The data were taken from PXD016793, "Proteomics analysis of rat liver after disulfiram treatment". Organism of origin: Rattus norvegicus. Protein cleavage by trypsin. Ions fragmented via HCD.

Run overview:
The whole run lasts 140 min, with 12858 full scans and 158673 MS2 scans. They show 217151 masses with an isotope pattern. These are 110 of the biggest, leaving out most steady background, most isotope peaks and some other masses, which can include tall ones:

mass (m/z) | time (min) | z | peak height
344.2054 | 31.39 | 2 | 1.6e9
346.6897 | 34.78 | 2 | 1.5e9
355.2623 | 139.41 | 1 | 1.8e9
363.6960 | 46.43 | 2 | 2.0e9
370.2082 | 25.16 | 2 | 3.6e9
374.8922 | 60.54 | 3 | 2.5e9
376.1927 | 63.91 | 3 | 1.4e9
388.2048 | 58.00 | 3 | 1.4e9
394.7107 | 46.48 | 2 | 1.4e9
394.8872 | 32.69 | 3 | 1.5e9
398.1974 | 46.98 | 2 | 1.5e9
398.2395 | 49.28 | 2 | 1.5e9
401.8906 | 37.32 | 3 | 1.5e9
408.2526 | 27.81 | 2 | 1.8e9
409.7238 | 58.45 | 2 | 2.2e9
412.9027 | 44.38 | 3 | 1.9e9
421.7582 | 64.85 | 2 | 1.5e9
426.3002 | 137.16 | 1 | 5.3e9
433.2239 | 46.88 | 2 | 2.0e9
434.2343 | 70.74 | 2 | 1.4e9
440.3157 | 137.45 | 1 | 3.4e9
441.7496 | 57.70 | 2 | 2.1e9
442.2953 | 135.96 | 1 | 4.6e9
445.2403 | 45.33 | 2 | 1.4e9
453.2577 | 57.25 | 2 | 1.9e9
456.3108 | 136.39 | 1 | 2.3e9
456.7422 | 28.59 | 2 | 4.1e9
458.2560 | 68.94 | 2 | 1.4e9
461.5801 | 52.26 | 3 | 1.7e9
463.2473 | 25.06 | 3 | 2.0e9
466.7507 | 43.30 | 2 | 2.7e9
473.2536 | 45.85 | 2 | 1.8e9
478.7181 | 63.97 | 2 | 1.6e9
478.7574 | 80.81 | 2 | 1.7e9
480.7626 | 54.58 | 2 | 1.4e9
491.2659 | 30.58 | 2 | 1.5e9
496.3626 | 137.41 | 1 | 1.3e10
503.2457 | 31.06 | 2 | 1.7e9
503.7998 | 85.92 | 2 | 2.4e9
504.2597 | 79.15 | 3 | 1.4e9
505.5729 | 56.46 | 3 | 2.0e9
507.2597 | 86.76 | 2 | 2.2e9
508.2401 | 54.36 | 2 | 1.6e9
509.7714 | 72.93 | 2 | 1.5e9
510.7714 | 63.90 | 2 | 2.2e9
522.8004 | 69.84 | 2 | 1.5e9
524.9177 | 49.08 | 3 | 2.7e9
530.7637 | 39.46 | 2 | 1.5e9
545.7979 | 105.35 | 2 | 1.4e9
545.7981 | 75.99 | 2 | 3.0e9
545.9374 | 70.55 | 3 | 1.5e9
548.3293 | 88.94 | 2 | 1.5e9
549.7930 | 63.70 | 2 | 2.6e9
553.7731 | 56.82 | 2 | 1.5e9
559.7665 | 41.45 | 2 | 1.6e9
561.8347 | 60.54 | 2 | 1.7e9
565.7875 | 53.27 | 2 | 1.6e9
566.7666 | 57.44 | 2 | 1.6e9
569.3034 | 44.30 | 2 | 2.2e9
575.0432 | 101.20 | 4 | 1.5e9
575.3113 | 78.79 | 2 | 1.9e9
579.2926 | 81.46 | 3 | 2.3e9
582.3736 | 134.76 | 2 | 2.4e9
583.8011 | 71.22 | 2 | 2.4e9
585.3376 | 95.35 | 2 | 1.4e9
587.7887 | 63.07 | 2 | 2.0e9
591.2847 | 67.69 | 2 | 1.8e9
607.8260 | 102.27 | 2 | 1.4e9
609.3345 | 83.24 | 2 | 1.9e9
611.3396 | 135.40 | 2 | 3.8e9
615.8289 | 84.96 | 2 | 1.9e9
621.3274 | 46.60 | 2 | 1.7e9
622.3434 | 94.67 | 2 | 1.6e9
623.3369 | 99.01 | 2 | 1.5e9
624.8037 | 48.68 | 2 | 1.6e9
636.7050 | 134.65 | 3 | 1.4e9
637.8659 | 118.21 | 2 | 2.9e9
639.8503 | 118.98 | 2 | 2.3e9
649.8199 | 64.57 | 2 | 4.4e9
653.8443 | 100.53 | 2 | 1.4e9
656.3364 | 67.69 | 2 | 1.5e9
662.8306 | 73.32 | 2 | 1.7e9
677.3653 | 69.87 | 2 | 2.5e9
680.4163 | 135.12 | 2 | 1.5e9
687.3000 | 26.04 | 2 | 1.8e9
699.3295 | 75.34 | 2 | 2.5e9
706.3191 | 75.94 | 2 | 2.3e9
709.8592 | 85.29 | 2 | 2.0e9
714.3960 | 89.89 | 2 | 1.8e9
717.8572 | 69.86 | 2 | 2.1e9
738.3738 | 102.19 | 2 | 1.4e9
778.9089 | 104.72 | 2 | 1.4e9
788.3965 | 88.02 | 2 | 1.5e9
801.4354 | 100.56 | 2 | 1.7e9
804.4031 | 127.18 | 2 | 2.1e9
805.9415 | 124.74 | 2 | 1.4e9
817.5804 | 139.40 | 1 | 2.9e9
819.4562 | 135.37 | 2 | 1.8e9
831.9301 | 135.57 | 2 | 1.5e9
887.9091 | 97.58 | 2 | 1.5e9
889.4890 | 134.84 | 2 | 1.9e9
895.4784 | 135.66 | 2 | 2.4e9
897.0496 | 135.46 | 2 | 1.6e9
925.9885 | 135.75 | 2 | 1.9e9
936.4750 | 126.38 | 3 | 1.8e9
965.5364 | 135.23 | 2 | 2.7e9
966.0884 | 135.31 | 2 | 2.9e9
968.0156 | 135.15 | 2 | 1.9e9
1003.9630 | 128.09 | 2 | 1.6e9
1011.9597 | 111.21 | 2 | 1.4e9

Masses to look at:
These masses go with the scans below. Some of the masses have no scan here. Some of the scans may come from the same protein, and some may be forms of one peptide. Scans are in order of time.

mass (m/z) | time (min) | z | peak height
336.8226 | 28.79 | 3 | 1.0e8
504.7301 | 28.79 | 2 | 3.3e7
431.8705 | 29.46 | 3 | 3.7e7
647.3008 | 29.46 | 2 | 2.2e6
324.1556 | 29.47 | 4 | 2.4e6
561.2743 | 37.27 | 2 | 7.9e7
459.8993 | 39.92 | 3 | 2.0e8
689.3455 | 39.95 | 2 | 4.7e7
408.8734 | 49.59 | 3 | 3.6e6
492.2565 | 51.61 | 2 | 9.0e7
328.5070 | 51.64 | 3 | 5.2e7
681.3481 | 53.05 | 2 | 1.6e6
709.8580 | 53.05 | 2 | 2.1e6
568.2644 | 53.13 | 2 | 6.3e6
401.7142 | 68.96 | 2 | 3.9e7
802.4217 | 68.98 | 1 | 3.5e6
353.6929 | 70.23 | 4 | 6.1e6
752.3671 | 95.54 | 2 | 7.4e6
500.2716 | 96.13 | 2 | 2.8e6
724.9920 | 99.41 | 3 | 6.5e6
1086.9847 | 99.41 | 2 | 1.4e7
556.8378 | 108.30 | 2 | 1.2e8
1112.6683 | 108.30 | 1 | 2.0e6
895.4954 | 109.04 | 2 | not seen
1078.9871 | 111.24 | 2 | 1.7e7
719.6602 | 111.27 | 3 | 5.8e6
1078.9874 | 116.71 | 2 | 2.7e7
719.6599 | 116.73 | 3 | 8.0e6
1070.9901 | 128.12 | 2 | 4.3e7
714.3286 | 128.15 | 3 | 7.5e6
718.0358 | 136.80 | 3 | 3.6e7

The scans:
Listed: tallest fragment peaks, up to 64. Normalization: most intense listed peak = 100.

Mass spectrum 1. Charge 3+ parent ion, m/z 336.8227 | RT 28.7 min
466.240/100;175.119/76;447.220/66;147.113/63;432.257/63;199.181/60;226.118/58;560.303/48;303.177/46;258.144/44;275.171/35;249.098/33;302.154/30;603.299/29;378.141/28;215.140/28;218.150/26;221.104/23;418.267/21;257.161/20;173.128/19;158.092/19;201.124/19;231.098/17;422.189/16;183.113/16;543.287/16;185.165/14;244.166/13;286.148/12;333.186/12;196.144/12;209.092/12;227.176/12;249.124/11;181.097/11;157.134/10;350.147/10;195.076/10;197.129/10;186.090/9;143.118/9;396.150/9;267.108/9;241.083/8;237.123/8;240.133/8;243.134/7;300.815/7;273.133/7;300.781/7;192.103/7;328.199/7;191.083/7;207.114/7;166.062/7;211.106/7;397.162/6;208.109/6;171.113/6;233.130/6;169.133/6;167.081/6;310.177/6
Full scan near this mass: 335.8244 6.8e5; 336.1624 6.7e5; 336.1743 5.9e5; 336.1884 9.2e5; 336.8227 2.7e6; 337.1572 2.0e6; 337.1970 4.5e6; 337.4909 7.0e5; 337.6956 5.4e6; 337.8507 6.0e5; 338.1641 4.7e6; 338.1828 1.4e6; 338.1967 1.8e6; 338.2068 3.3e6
Peak labels: y3 (466.24), y1 (175.12), y2 (303.18), y4++ (302.15), y4 (603.30), int(EEH-H2O) (378.14), y1-NH3 (158.09), y6-H2O++ (422.19), y2-NH3 (286.15), a2 (249.12), int(EEH) (396.15)
Proposed sequence: FEEHYQR
Confidence in the match: very likely, 95%
From: Sulfotransferase 1E1 (Sult1e1, P52844)

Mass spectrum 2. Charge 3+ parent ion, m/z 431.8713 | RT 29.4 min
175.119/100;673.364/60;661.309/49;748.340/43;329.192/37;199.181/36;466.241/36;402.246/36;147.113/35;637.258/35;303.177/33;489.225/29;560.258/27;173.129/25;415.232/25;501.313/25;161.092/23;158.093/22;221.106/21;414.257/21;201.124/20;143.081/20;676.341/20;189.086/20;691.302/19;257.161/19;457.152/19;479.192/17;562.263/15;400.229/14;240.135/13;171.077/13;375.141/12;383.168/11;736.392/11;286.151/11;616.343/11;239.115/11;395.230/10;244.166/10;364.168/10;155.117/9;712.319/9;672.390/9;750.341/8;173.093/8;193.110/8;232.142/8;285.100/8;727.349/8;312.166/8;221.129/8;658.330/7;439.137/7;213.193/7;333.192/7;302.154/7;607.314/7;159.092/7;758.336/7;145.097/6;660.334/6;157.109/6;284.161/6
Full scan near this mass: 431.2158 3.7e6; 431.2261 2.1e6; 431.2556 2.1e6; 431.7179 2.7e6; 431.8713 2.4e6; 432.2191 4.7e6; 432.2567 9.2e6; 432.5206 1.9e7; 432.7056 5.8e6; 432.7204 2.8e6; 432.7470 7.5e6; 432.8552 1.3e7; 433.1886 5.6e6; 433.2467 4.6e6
Compared with scan 1, this peptide measures about 285.15 Da heavier. The peaks in common include scan 1's y1, y2, y3 and y4++.
Peak labels: y1 (175.12), y3 (466.24), y2 (303.18), y1-NH3 (158.09), b5 (691.30), b4 (562.26), b2 (286.15), y4++ (302.15), y1-H2O (157.11)
Proposed sequence: ERFEEHYQR
Confidence in the match: near certain, 99%
From: Sulfotransferase 1E1 (Sult1e1, P52844)

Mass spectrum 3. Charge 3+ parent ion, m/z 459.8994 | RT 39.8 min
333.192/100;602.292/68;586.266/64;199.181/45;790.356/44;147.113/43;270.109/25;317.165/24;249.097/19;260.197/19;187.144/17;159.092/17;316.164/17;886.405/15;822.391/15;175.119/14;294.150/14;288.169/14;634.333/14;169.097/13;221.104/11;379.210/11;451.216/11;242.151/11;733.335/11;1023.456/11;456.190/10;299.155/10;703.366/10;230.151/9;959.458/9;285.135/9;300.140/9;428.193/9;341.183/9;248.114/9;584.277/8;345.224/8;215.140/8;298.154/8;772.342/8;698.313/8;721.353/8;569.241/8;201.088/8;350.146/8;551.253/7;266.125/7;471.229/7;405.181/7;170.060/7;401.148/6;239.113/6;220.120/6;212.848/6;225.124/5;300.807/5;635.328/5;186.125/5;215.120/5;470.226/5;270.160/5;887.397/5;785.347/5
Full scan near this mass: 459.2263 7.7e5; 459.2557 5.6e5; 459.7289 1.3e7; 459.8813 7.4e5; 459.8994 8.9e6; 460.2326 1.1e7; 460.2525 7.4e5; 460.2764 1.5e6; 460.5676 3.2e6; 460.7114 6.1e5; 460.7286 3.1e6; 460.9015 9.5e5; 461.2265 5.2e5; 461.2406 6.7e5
Peak labels: a2 (199.18), y1 (147.11), y7 (886.41), y2 (294.15), b5-H2O++ (288.17), y8 (1023.46), y2-CH4SO (230.15), y8-CH4SO (959.46), y5 (698.31), y6-CH4SO (721.35), y4 (551.25), y3-H2O (405.18), y6 (785.35)
Proposed sequence: IIQHTSFQEM(ox)K
Confidence in the match: near certain, 99%
From: Sulfotransferase 1E1 (Sult1e1, P52844)
Probably mixed in: KGMPGDWK (2+, m/z 459.73): b2 (186.13), b3 (317.17), y2 (333.19), b6 (586.27), y5 (602.29), y6 (733.34), b7 (772.34), y7 (790.36)

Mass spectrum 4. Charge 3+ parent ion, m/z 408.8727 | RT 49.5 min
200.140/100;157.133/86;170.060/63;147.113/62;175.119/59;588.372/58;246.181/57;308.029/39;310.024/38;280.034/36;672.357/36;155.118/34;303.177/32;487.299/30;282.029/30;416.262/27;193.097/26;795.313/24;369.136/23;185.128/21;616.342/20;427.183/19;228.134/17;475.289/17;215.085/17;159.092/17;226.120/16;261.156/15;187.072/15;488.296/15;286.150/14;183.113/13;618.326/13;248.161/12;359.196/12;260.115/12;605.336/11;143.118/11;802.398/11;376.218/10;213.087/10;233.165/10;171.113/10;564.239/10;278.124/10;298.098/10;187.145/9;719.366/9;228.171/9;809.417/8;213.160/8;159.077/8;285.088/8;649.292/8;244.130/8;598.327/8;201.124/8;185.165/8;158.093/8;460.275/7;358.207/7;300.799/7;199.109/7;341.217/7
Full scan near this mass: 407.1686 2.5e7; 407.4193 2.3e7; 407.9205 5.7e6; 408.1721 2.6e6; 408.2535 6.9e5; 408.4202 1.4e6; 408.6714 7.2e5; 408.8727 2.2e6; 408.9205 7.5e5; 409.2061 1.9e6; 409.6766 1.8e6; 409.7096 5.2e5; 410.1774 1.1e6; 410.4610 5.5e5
Peak labels: a2 (157.13), y1 (147.11), y2 (246.18), y6 (672.36), int(AC(cam)H) (369.14), b2 (185.13), int(PDVD) (427.18), a3 (228.17), y7 (809.42), y4 (460.28)
Proposed sequence: ALAC(cam)HPDVDVK
Confidence in the match: near certain, 99%
From: Armadillo repeat-containing protein 10 (Armc10, B1WBW4)

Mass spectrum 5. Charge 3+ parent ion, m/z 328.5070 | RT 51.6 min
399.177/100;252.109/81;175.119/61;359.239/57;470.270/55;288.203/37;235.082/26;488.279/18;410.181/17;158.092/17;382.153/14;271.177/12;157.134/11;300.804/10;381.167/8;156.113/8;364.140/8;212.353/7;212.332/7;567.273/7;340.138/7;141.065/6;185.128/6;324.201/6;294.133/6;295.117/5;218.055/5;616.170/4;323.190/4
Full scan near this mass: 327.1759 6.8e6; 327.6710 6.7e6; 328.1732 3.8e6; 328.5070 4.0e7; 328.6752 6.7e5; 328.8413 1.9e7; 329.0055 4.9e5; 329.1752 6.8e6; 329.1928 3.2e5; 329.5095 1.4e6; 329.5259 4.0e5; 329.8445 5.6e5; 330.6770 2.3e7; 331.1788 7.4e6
Peak labels: b3 (399.18), b2 (252.11), y1 (175.12), y3 (359.24), y4-H2O (470.27), y2 (288.20), b2-NH3 (235.08), y4 (488.28), y1-NH3 (158.09), b3-NH3 (382.15), y2-NH3 (271.18), int(AL-CO) (157.13), b3-H2O (381.17), int(AL) (185.13)
Proposed sequence: NHFPEALR
Confidence in the match: near certain, 99%
From: Sulfotransferase 1E1 (Sult1e1, P52844)

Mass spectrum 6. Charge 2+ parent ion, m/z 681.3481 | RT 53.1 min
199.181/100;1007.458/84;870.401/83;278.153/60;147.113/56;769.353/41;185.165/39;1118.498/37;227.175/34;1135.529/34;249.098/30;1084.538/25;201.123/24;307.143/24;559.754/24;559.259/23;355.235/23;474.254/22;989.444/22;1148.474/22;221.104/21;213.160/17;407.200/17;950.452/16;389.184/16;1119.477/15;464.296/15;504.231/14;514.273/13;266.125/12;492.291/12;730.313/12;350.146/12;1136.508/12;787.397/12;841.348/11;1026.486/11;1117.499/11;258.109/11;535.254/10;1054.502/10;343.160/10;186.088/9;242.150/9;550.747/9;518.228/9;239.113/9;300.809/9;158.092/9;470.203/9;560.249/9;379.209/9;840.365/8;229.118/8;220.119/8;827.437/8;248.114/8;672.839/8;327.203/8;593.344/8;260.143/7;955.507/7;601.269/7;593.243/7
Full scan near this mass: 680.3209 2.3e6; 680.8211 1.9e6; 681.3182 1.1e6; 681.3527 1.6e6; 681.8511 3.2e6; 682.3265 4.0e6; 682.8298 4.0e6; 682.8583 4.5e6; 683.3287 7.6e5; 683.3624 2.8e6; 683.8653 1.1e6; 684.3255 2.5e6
Compared with scan 3, the neutral mass is about 15.99 Da lighter. Shared peaks include that scan's y1. Shifted by that mass: that scan's y2 to 278.15, y4 to 535.25, y6 to 769.35, y7 to 870.40, y8 to 1007.46.
Peak labels: a2 (199.18), y8 (1007.46), y7 (870.40), y2 (278.15), y1 (147.11), y6 (769.35), y9-NH3 (1118.50), b2 (227.18), y9 (1135.53), b9 (1084.54), y9-NH3++ (559.75), y9-H2O++ (559.26), b3 (355.24), y8-H2O (989.44), int(HT-H2O) (221.10), y3 (407.20), y3-H2O (389.18), a4 (464.30), y8++ (504.23), int(QH) (266.13), b4 (492.29), y9-H2O (1117.50), int(QE) (258.11), y4 (535.25), int(IQ) (242.15), y4-NH3 (518.23), int(HT) (239.11), int(IQH) (379.21), b7 (827.44), parent-NH3++ (672.84), b5 (593.34), y2-H2O (260.14), b8 (955.51)
Proposed sequence: IIQHTSFQEMK
Confidence in the match: near certain, 99%
From: Sulfotransferase 1E1 (Sult1e1, P52844)
Probably mixed in: DINAYNGAAPTEK (2+, m/z 682.33): b2 (229.12), b3 (343.16), y4 (474.25), y8 (787.40), y9 (950.45)

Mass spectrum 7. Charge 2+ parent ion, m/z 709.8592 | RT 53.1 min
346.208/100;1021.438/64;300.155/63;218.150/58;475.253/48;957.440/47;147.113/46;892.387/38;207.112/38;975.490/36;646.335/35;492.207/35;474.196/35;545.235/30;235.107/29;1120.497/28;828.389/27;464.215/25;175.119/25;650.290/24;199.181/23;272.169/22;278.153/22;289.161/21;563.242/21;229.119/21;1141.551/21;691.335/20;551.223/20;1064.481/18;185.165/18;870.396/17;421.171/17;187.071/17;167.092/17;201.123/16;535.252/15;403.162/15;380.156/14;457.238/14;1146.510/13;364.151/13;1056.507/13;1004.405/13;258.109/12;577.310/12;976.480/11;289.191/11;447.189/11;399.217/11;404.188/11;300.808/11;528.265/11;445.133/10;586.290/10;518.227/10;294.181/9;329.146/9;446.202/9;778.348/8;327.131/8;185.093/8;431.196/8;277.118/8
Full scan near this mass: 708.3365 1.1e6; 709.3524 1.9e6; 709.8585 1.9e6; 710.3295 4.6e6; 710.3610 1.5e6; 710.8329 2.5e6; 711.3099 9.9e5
Peak labels: y1 (147.11), a2 (199.18), y2 (278.15), b9 (1141.55), y8 (1064.48), y7 (870.40), y4 (535.25), y4-NH3 (518.23)
Proposed sequence: IIQH(cam)TSFQEMK
Confidence in the match: toss-up, 40%
From: Sulfotransferase 1E1 (Sult1e1, P52844), if the peptide is right

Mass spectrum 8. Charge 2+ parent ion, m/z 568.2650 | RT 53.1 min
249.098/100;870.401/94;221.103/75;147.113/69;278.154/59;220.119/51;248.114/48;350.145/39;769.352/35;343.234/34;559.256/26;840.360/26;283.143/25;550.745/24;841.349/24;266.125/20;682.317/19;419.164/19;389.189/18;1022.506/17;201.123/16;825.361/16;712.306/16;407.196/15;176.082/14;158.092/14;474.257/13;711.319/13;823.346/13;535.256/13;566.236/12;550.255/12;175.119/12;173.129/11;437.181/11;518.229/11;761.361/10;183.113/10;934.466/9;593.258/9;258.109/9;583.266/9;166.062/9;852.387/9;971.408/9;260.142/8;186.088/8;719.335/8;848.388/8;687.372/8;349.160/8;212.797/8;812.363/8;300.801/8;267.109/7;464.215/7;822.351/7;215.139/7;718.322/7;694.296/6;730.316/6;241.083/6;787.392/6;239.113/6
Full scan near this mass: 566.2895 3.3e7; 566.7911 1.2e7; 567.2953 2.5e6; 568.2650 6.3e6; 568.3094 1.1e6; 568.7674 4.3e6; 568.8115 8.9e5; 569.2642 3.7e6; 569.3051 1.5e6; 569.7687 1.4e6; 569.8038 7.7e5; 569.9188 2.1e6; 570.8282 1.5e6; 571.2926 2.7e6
Compared with scan 6, this peptide measures about 226.17 Da lighter. The peaks in common include scan 6's y1, y2, y3, y4, y6 and y7. Moved by the same mass: that scan's b4 to 266.13 (b2 here).
Peak labels: b2-NH3 (249.10), y7 (870.40), int(HT-H2O) (221.10), y1 (147.11), y2 (278.15), b2-H2O (248.11), b3-NH3 (350.15), y6 (769.35), parent-H2O++ (559.26), b7-H2O (840.36), b7-NH3 (841.35), b2 (266.13), y5 (682.32), y3-H2O (389.19), b6-NH3 (712.31), y3 (407.20), b6-H2O (711.32), y4 (535.26), b4-NH3 (437.18), y4-NH3 (518.23), int(QE) (258.11), b5-H2O (583.27), y7-H2O (852.39), b8-H2O (971.41), y2-H2O (260.14), b3-H2O (349.16), int(TSFQ) (464.22), int(HT) (239.11)
Proposed sequence: QHTSFQEMK
Confidence in the match: near certain, 99%
From: Sulfotransferase 1E1 (Sult1e1, P52844)

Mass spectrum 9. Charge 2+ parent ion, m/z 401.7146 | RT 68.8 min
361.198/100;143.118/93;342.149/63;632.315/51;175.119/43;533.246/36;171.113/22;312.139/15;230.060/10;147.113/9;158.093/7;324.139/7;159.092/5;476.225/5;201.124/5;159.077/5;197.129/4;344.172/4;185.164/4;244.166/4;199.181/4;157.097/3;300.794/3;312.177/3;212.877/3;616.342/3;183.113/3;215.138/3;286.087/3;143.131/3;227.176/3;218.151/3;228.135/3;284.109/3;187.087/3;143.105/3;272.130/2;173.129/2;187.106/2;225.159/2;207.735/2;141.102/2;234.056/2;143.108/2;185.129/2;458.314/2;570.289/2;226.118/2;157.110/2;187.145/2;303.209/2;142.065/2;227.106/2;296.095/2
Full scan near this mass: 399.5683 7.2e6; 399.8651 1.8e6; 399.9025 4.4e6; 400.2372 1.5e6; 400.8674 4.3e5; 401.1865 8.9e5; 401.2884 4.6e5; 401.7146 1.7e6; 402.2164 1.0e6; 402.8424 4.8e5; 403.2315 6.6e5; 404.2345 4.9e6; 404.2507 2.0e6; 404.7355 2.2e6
Peak labels: y2 (361.20), a2 (143.12), y5 (632.32), y1 (175.12), y4 (533.25), b2 (171.11), y1-NH3 (158.09), imm W (159.09), y3 (476.23), y2-NH3 (344.17), int(VG) (157.10), y1-H2O (157.11)
Proposed sequence: GIVGDWR
Confidence in the match: near certain, 98%
From: Sulfotransferase 1E1 (Sult1e1, P52844)

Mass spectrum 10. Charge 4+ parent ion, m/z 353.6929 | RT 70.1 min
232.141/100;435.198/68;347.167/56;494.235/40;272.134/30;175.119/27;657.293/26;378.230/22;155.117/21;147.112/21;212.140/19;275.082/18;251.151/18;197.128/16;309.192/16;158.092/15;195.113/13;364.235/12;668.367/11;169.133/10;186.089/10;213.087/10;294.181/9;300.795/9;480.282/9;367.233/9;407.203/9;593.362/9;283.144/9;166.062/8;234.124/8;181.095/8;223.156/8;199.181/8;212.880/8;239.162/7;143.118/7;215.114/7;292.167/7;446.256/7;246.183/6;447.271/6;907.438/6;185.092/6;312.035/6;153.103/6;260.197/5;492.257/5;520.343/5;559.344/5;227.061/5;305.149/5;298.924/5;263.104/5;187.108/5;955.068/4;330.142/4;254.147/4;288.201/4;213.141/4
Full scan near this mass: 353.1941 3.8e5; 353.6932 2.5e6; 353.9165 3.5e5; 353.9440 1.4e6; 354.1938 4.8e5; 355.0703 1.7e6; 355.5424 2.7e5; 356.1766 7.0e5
Peak labels: nothing assigned
Proposed sequence: none found

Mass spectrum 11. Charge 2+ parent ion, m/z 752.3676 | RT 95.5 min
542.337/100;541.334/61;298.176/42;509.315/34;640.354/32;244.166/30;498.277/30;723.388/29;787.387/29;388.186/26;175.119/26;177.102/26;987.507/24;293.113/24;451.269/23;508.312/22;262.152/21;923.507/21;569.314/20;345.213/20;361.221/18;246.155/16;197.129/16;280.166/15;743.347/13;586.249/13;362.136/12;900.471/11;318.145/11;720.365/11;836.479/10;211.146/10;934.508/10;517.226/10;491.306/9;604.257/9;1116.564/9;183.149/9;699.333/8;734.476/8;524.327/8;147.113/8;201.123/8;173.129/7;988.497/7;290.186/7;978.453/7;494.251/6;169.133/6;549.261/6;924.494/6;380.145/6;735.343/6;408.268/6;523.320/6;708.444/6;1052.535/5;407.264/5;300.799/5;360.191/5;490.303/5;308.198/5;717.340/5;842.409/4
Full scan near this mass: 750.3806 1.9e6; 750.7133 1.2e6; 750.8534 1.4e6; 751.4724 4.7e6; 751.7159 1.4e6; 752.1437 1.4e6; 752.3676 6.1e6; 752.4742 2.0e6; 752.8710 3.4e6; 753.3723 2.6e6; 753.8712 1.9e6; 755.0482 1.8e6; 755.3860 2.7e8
Peak labels: y6 (640.35), y4 (498.28), y7-CH4SO (723.39), y7 (787.39), b3 (388.19), y1 (175.12), y9 (987.51), y2 (262.15), y9-CH4SO (923.51), y5 (569.31), y3 (361.22), a2 (197.13), parent-H2O++ (743.35), b5-H2O (586.25), int(YES-H2O) (362.14), y8 (900.47), parent-CH4SO++ (720.37), y8-CH4SO (836.48), b4 (517.23), b5 (604.26), y10 (1116.56), b6-H2O (699.33), y9++ (494.25), int(YES) (380.15), a3 (360.19), b6 (717.34)
Proposed sequence: (pyro)-QLYESLM(ox)AAHVSR
Confidence in the match: near certain, 99%
From: Protein MIX23 (Mix23, A0A8I5ZWL7)

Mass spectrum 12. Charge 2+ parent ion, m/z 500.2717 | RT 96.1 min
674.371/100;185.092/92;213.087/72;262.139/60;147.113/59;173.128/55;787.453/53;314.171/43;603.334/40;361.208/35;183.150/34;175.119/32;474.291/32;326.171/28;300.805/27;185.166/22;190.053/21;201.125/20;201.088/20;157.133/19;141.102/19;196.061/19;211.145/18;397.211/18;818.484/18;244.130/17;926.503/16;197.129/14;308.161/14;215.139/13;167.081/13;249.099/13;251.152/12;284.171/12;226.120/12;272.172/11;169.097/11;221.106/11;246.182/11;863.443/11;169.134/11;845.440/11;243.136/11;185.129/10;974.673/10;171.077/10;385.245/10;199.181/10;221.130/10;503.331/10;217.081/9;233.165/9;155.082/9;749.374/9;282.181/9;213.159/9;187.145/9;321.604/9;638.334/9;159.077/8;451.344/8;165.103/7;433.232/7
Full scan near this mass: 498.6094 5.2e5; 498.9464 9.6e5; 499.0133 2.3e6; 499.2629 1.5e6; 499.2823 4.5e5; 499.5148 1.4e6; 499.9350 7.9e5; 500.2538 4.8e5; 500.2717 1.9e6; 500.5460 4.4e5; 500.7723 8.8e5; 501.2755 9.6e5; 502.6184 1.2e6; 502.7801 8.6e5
Peak labels: y6 (674.37), a2 (185.09), b2 (213.09), y2 (262.14), y1 (147.11), y7 (787.45), int(LAE) (314.17), y5 (603.33), y3 (361.21), int(PL-CO) (183.15), y4 (474.29), b3 (326.17), int(LV-CO) (185.17), int(AE) (201.09), int(LA-CO) (157.13), int(PL) (211.15), b4 (397.21), y2-H2O (244.13), b3-H2O (308.16), int(EL-CO) (215.14), int(EL) (243.14), int(LA) (185.13), int(PLA) (282.18), int(LV) (213.16)
Proposed sequence: DPLAELVDK
Confidence in the match: near certain, 99%
From: Sulfotransferase 1E1 (Sult1e1, P52844)

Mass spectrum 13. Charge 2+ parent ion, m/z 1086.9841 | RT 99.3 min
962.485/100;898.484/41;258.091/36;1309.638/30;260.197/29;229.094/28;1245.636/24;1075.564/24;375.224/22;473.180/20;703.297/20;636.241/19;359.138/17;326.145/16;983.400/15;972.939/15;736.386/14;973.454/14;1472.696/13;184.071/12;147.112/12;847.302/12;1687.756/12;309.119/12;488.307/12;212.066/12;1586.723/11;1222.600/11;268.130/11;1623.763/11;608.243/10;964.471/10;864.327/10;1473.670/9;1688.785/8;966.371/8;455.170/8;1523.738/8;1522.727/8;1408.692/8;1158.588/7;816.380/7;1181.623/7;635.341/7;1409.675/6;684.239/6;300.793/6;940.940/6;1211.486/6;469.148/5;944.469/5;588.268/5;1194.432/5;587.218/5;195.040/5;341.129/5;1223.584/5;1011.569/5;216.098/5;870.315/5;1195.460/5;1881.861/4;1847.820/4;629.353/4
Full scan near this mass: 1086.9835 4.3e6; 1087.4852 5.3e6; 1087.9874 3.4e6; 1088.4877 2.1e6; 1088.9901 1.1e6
Peak labels: y8 (962.49), y8-CH4SO (898.48), int(PC(cam)) (258.09), y11 (1309.64), y2 (260.20), b2 (229.09), y11-CH4SO (1245.64), y9 (1075.56), y3 (375.22), int(NPC(cam)T) (473.18), int(PETM(ox)ID) (703.30), int(PC(cam)TNY) (636.24), int(PC(cam)T) (359.14), b3 (326.15), y16++ (972.94), y6 (736.39), y12 (1472.70), y1 (147.11), b7-NH3 (847.30), b3-NH3 (309.12), y4 (488.31), b2-NH3 (212.07), y13 (1586.72), y10 (1222.60), b7 (864.33), y12-CH4SO (1408.69), y5 (635.34), b6-NH3 (684.24), y16-CH4SO++ (940.94), b10 (1211.49), b4-NH3 (469.15), y8-H2O (944.47), int(PETM(ox)I) (588.27), b5 (587.22), int(PC(cam)T-H2O) (341.13), y9-CH4SO (1011.57), int(TN) (216.10), y15 (1847.82)
Proposed sequence: NNPC(cam)TNYSM(ox)LPETM(ox)IDLK
Confidence in the match: near certain, 99%
From: Sulfotransferase 1E1 (Sult1e1, P52844)

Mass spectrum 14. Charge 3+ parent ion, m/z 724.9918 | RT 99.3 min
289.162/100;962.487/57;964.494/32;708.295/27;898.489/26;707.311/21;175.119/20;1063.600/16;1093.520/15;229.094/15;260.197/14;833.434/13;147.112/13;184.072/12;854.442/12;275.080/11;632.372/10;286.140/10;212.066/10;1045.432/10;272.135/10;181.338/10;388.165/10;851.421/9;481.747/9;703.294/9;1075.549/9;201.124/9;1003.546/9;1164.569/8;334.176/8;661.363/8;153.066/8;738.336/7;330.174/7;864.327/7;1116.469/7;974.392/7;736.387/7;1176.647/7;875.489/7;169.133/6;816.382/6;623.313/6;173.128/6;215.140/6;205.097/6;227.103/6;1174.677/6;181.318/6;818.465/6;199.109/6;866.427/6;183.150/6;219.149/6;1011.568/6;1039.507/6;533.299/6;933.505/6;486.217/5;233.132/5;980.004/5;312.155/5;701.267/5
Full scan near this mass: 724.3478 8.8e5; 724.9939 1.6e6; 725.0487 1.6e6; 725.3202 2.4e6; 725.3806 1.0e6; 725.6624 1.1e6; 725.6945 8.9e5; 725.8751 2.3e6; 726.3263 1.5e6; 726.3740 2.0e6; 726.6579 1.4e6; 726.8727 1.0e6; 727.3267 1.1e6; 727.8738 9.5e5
Same neutral mass as scan 13, in a different charge state and at about the same time. Shared peaks include that scan's b2, b7, y1, y2, y6 and y8.
Peak labels: y8 (962.49), y8-CH4SO (898.49), b2 (229.09), y2 (260.20), y1 (147.11), b2-NH3 (212.07), y8++ (481.75), b7 (864.33), y6 (736.39), y9-CH4SO (1011.57), b6 (701.27)
Proposed sequence: NNPC(cam)TNYSM(ox)LPETM(ox)IDLK
Confidence in the match: very likely, 90%
From: Sulfotransferase 1E1 (Sult1e1, P52844)

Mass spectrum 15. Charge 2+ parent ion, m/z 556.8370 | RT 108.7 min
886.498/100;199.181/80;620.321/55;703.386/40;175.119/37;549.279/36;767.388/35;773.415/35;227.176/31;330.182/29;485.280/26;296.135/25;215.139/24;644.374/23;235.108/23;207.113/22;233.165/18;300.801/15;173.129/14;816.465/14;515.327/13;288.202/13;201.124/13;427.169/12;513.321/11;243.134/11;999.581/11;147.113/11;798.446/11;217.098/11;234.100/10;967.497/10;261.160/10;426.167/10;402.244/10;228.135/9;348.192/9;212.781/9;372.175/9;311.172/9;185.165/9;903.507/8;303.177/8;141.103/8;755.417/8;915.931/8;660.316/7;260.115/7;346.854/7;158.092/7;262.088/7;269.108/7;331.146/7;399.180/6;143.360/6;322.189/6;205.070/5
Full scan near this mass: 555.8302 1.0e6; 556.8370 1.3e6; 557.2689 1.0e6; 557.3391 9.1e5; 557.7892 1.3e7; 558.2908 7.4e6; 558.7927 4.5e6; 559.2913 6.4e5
Peak labels: y7 (886.50), a2 (199.18), y1 (175.12), y6 (773.42), b2 (227.18), y5 (644.37), y4 (515.33), y8 (999.58), y3 (402.24), int(LEE) (372.18), y2 (303.18), y1-NH3 (158.09)
Proposed sequence: ILLEELVQR
Confidence in the match: near certain, 99%
From: RCG54731 (rCG_54731, A6KU28)
Probably mixed in: FSLFAGGM(ox)LR (2+, m/z 557.79): b2 (235.11), y2 (288.20), b3 (348.19), y5 (549.28), y6 (620.32), y7 (767.39), y9 (967.50)

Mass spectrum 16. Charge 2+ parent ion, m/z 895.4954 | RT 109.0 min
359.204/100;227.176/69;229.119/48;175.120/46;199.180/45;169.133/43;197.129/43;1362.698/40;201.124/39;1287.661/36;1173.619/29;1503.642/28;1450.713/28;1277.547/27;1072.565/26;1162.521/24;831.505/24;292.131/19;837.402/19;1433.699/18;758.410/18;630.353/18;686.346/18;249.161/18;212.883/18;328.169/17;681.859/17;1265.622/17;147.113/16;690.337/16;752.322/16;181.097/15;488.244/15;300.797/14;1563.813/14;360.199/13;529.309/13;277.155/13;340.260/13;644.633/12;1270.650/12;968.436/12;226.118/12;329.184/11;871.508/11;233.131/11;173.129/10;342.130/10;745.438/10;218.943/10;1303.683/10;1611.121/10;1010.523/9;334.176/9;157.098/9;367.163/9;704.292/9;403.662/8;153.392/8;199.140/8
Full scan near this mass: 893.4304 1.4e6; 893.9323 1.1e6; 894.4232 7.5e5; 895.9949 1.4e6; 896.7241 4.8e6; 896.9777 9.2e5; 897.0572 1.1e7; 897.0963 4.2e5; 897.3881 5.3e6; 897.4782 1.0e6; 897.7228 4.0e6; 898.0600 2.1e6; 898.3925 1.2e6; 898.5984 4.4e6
Peak labels: y3 (359.20), b2 (227.18), y1 (175.12), a2 (199.18), y12 (1287.66), y11 (1173.62), y13 (1450.71), y10 (1072.57), y13-NH3 (1433.70), y7 (758.41), y6 (630.35), y14 (1563.81), y5 (529.31), b3 (340.26), y12-NH3 (1270.65), int(SLQ) (329.18), y8 (871.51)
Proposed sequence: LLIYNTNSLQTGIPSR
Confidence in the match: near certain, 99%
From: Ig-like domain-containing protein (ENSRNOG00000069193, A0A8I5ZN60)

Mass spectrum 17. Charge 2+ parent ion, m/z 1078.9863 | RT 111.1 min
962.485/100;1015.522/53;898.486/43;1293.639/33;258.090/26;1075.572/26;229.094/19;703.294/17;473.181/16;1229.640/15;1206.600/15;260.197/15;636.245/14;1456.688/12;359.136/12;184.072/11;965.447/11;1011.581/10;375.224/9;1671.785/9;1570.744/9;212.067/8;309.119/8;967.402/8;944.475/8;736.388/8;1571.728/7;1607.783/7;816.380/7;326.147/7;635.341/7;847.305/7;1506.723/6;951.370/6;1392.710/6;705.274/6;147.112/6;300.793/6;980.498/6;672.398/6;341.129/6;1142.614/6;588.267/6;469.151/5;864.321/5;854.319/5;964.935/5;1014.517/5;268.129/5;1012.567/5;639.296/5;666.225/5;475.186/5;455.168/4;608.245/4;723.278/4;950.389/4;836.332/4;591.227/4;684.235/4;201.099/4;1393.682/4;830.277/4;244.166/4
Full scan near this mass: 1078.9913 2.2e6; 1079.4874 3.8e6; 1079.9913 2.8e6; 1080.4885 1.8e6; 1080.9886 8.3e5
Compared with scan 14, the neutral mass is about 16.00 Da lighter. Recurring here: that scan's b2, b7, y1, y2, y6 and y8.
Peak labels: y8 (962.49), y8-CH4SO (898.49), y11 (1293.64), int(PC(cam)) (258.09), y9 (1075.57), b2 (229.09), int(PETM(ox)ID) (703.29), int(NPC(cam)T) (473.18), y11-CH4SO (1229.64), y10 (1206.60), y2 (260.20), int(PC(cam)TNY) (636.25), y12 (1456.69), int(PC(cam)T) (359.14), y3 (375.22), y14 (1671.79), y13 (1570.74), b2-NH3 (212.07), b3-NH3 (309.12), y8-H2O (944.48), y6 (736.39), y14-CH4SO (1607.78), b3 (326.15), y5 (635.34), b7-NH3 (847.31), b8 (951.37), y12-CH4SO (1392.71), y1 (147.11), int(PC(cam)T-H2O) (341.13), y10-CH4SO (1142.61), int(PETM(ox)I) (588.27), b4-NH3 (469.15), b7 (864.32), y16++ (964.94), int(PETM(ox)) (475.19), int(PC(cam)TNYS) (723.28), a7 (836.33), b6-NH3 (684.24), a2 (201.10)
Proposed sequence: NNPC(cam)TNYSMLPETM(ox)IDLK
Confidence in the match: near certain, 99%
From: Sulfotransferase 1E1 (Sult1e1, P52844)

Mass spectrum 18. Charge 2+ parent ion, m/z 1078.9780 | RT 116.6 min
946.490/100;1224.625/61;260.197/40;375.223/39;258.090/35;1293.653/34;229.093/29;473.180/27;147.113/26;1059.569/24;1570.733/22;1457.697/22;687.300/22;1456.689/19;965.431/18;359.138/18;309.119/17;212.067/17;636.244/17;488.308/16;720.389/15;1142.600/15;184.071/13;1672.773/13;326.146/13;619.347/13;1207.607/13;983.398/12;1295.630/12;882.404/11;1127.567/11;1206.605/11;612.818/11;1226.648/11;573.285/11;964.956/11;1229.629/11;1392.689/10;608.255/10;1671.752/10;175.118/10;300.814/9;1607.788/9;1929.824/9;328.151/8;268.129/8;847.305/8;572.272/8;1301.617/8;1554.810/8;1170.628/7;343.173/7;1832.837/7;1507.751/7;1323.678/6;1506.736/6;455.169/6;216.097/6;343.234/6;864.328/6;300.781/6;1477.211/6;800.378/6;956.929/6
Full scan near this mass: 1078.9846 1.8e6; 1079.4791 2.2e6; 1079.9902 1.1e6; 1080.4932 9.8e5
The same precursor as scan 17, but 5 min later. A modification may sit on another residue here, which would move the fragments between the two sites. The peaks in common include scan 17's y1, y2, y3, y10, y11, y12, y13 and y16++.
Peak labels: y8 (946.49), y2 (260.20), y3 (375.22), int(PC(cam)) (258.09), y11 (1293.65), b2 (229.09), int(NPC(cam)T) (473.18), y1 (147.11), y9 (1059.57), y13 (1570.73), y12 iso1 (1457.70), int(PETMID) (687.30), y12 (1456.69), int(PC(cam)T) (359.14), b3-NH3 (309.12), b2-NH3 (212.07), int(PC(cam)TNY) (636.24), y4 (488.31), y6 (720.39), b3 (326.15), y5 (619.35), y10 iso1 (1207.61), y10 (1206.61), y16++ (964.96), y14-CH4SO (1607.79), int(PET) (328.15), b7-NH3 (847.31), int(PETMI) (572.27), int(TN) (216.10), b7 (864.33)
Proposed sequence: NNPC(cam)TNYSM(ox)LPETMIDLK
Confidence in the match: very likely, 90%
From: Sulfotransferase 1E1 (Sult1e1, P52844)

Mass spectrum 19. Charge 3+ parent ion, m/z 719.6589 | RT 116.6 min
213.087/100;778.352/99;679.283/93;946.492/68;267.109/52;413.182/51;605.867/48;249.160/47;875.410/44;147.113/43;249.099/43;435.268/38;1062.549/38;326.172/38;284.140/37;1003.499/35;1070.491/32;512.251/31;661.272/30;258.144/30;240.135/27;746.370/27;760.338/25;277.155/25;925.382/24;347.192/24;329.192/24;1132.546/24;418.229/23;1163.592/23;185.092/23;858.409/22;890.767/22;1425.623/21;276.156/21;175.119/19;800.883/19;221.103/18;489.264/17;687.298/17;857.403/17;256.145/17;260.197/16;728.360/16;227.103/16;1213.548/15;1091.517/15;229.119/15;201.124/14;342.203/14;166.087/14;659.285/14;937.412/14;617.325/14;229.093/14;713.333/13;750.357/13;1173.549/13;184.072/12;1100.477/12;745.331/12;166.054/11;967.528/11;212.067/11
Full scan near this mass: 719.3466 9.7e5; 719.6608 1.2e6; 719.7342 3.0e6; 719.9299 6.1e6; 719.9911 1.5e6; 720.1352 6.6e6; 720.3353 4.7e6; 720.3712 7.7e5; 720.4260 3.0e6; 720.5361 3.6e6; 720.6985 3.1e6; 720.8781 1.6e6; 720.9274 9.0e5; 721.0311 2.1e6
The same neutral mass as scan 17, in a different charge state, but 5 min later. A modification may sit on another residue here, which would move the fragments between the two sites. Recurring here: that scan's b2, y1 and y2.
Peak labels: y8 (946.49), y1 (147.11), y2 (260.20), b2 (229.09), b2-NH3 (212.07)
Proposed sequence: NNPC(cam)TNYSM(ox)LPETMIDLK
Confidence in the match: toss-up, 60%
From: Sulfotransferase 1E1 (Sult1e1, P52844), if the peptide is right

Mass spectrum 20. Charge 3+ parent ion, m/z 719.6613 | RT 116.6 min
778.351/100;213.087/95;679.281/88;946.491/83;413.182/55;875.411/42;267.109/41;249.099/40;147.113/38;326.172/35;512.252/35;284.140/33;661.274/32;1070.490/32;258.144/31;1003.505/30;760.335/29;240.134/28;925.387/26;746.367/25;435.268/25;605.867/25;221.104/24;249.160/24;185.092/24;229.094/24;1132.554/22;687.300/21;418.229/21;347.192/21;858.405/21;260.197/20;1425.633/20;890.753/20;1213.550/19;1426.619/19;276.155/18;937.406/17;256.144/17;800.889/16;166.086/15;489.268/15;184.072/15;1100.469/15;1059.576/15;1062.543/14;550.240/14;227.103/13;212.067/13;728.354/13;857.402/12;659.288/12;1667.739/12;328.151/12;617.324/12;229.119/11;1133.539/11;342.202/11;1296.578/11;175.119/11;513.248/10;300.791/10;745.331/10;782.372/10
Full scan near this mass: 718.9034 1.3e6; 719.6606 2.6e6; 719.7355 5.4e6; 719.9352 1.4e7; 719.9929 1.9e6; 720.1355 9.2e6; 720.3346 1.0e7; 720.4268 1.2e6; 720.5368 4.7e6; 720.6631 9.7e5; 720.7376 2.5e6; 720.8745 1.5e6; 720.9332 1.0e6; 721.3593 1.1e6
The same neutral mass as scan 17, in a different charge state, but 6 min later. A modification may sit on another residue here, which would move the fragments between the two sites. Shared peaks include that scan's b2, y1 and y2.
Peak labels: y8 (946.49), y1 (147.11), b2 (229.09), y2 (260.20), y9 (1059.58), b2-NH3 (212.07)
Proposed sequence: NNPC(cam)TNYSM(ox)LPETMIDLK
Confidence in the match: very likely, 90%
From: Sulfotransferase 1E1 (Sult1e1, P52844)

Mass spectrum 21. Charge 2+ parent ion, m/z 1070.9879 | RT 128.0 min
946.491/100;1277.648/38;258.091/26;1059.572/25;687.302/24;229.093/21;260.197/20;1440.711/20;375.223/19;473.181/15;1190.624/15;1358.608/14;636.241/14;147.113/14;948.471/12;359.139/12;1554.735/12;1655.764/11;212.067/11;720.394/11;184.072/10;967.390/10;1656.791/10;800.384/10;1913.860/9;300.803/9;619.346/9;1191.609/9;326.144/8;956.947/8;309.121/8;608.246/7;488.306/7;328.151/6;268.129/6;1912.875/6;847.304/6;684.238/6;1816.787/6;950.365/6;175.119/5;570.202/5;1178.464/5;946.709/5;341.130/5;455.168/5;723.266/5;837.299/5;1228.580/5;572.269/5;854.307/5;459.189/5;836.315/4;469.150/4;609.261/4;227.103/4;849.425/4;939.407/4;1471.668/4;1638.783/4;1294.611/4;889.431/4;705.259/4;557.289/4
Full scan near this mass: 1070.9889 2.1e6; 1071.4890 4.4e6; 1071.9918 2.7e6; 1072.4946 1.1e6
Against scan 18, this peptide measures about 15.98 Da lighter. The peaks in common include scan 18's y1, y2, y3, y4, y5, y6, y8 and y9. Shifted by that mass, divided by the ion's charge: scan 18's y10 to 1190.62, y11 to 1277.65, y12 to 1440.71, y13 to 1554.74, y16++ to 956.95.
Peak labels: y8 (946.49), y11 (1277.65), int(PC(cam)) (258.09), y9 (1059.57), int(PETMID) (687.30), b2 (229.09), y2 (260.20), y12 (1440.71), y3 (375.22), int(NPC(cam)T) (473.18), y10 (1190.62), int(PC(cam)TNY) (636.24), y1 (147.11), int(PC(cam)T) (359.14), y13 (1554.74), b2-NH3 (212.07), y6 (720.39), y5 (619.35), b3 (326.14), y16++ (956.95), b3-NH3 (309.12), y4 (488.31), int(PET) (328.15), y16 (1912.88), b7-NH3 (847.30), b6-NH3 (684.24), b5-NH3 (570.20), b10-NH3 (1178.46), int(PETMI) (572.27), int(PETM) (459.19), b4-NH3 (469.15), int(PE) (227.10), y7 (849.43), y14-NH3 (1638.78)
Proposed sequence: NNPC(cam)TNYSMLPETMIDLK
Confidence in the match: near certain, 99%
From: Sulfotransferase 1E1 (Sult1e1, P52844)

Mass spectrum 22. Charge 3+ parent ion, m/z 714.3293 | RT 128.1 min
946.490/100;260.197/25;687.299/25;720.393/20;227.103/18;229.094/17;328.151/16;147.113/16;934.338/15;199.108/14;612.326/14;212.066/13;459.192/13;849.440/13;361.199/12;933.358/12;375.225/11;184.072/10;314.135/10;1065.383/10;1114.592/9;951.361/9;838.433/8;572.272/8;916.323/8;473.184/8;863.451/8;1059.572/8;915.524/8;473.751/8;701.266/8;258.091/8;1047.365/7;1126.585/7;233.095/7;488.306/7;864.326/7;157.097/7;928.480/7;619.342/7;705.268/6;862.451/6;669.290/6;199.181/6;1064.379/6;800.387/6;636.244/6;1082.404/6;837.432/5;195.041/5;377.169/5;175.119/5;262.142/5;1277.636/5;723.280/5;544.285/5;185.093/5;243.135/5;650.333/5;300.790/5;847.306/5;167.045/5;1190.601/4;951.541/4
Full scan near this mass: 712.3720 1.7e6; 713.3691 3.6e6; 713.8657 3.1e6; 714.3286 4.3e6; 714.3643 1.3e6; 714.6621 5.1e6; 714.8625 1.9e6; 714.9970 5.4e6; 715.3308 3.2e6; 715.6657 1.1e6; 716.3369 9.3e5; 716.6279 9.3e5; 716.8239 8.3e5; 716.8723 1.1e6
Same neutral mass as scan 21, in a different charge state and at about the same time. The peaks in common include scan 21's y4, y5, y6, y7, y8, y9, y10 and y11.
Peak labels: y8 (946.49), y2 (260.20), int(PETMID) (687.30), y6 (720.39), int(PE) (227.10), b2 (229.09), int(PET) (328.15), y1 (147.11), b8-NH3 (934.34), int(PE-CO) (199.11), b2-NH3 (212.07), int(PETM) (459.19), y7 (849.44), b8-H2O (933.36), y3 (375.23), b9-NH3 (1065.38), b8 (951.36), int(PETMI) (572.27), int(NPC(cam)T) (473.18), y9 (1059.57), y8++ (473.75), b6 (701.27), int(PC(cam)) (258.09), int(TM) (233.10), y4 (488.31), b7 (864.33), y8-H2O (928.48), y5 (619.34), b9-H2O (1064.38), int(PC(cam)TNY) (636.24), b9 (1082.40), y11 (1277.64), int(PC(cam)TNYS) (723.28), b7-NH3 (847.31), y10 (1190.60)
Proposed sequence: NNPC(cam)TNYSMLPETMIDLK
Confidence in the match: near certain, 99%
From: Sulfotransferase 1E1 (Sult1e1, P52844)

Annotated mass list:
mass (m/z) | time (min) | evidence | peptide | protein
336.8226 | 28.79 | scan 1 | FEEHYQR | Sult1e1
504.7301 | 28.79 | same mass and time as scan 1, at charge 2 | FEEHYQR | Sult1e1
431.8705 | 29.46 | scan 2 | ERFEEHYQR | Sult1e1
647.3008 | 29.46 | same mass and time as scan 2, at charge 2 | ERFEEHYQR | Sult1e1
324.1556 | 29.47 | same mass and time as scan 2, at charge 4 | ERFEEHYQR | Sult1e1
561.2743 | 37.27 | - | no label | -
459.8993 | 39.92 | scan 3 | IIQHTSFQEM(ox)K | Sult1e1
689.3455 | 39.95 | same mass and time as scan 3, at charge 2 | IIQHTSFQEM(ox)K | Sult1e1
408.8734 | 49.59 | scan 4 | ALAC(cam)HPDVDVK | Armc10
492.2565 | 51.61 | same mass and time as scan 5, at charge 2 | NHFPEALR | Sult1e1
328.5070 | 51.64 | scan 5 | NHFPEALR | Sult1e1
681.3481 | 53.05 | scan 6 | IIQHTSFQEMK | Sult1e1
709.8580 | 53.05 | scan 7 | IIQH(cam)TSFQEMK (only a guess) | Sult1e1, if the peptide is right
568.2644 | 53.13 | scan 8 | QHTSFQEMK | Sult1e1
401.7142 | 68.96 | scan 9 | GIVGDWR | Sult1e1
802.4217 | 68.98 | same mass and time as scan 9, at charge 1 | GIVGDWR | Sult1e1
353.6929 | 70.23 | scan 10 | no label | -
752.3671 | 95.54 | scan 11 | (pyro)-QLYESLM(ox)AAHVSR | Mix23
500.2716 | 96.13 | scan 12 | DPLAELVDK | Sult1e1
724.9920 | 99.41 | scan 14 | NNPC(cam)TNYSM(ox)LPETM(ox)IDLK | Sult1e1
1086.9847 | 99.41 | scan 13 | NNPC(cam)TNYSM(ox)LPETM(ox)IDLK | Sult1e1
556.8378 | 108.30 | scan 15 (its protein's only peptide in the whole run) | ILLEELVQR | RCG54731 (A6KU28) (rests on one peptide)
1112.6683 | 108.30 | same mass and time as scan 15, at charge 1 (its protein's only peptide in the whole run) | ILLEELVQR | RCG54731 (A6KU28) (rests on one peptide)
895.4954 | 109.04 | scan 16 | LLIYNTNSLQTGIPSR | Ig-like domain-containing protein (A0A8I5ZN60)
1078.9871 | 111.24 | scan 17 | NNPC(cam)TNYSMLPETM(ox)IDLK | Sult1e1
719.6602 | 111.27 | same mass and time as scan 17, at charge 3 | NNPC(cam)TNYSMLPETM(ox)IDLK | Sult1e1
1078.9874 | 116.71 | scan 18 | NNPC(cam)TNYSM(ox)LPETMIDLK | Sult1e1
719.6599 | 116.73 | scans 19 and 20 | NNPC(cam)TNYSM(ox)LPETMIDLK | Sult1e1
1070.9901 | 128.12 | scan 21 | NNPC(cam)TNYSMLPETMIDLK | Sult1e1
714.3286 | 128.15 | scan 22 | NNPC(cam)TNYSMLPETMIDLK | Sult1e1
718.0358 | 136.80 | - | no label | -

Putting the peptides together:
- Scans 1, 2, 3, 5, 6, 8, 9, 12, 13, 14, 17, 18, 20, 21 and 22: 8 peptides of Sulfotransferase 1E1 (Sult1e1, P52844). These scans cover residues 214-251 and 259-282 of its 295 residues. Scans 7 and 19 may belong here too.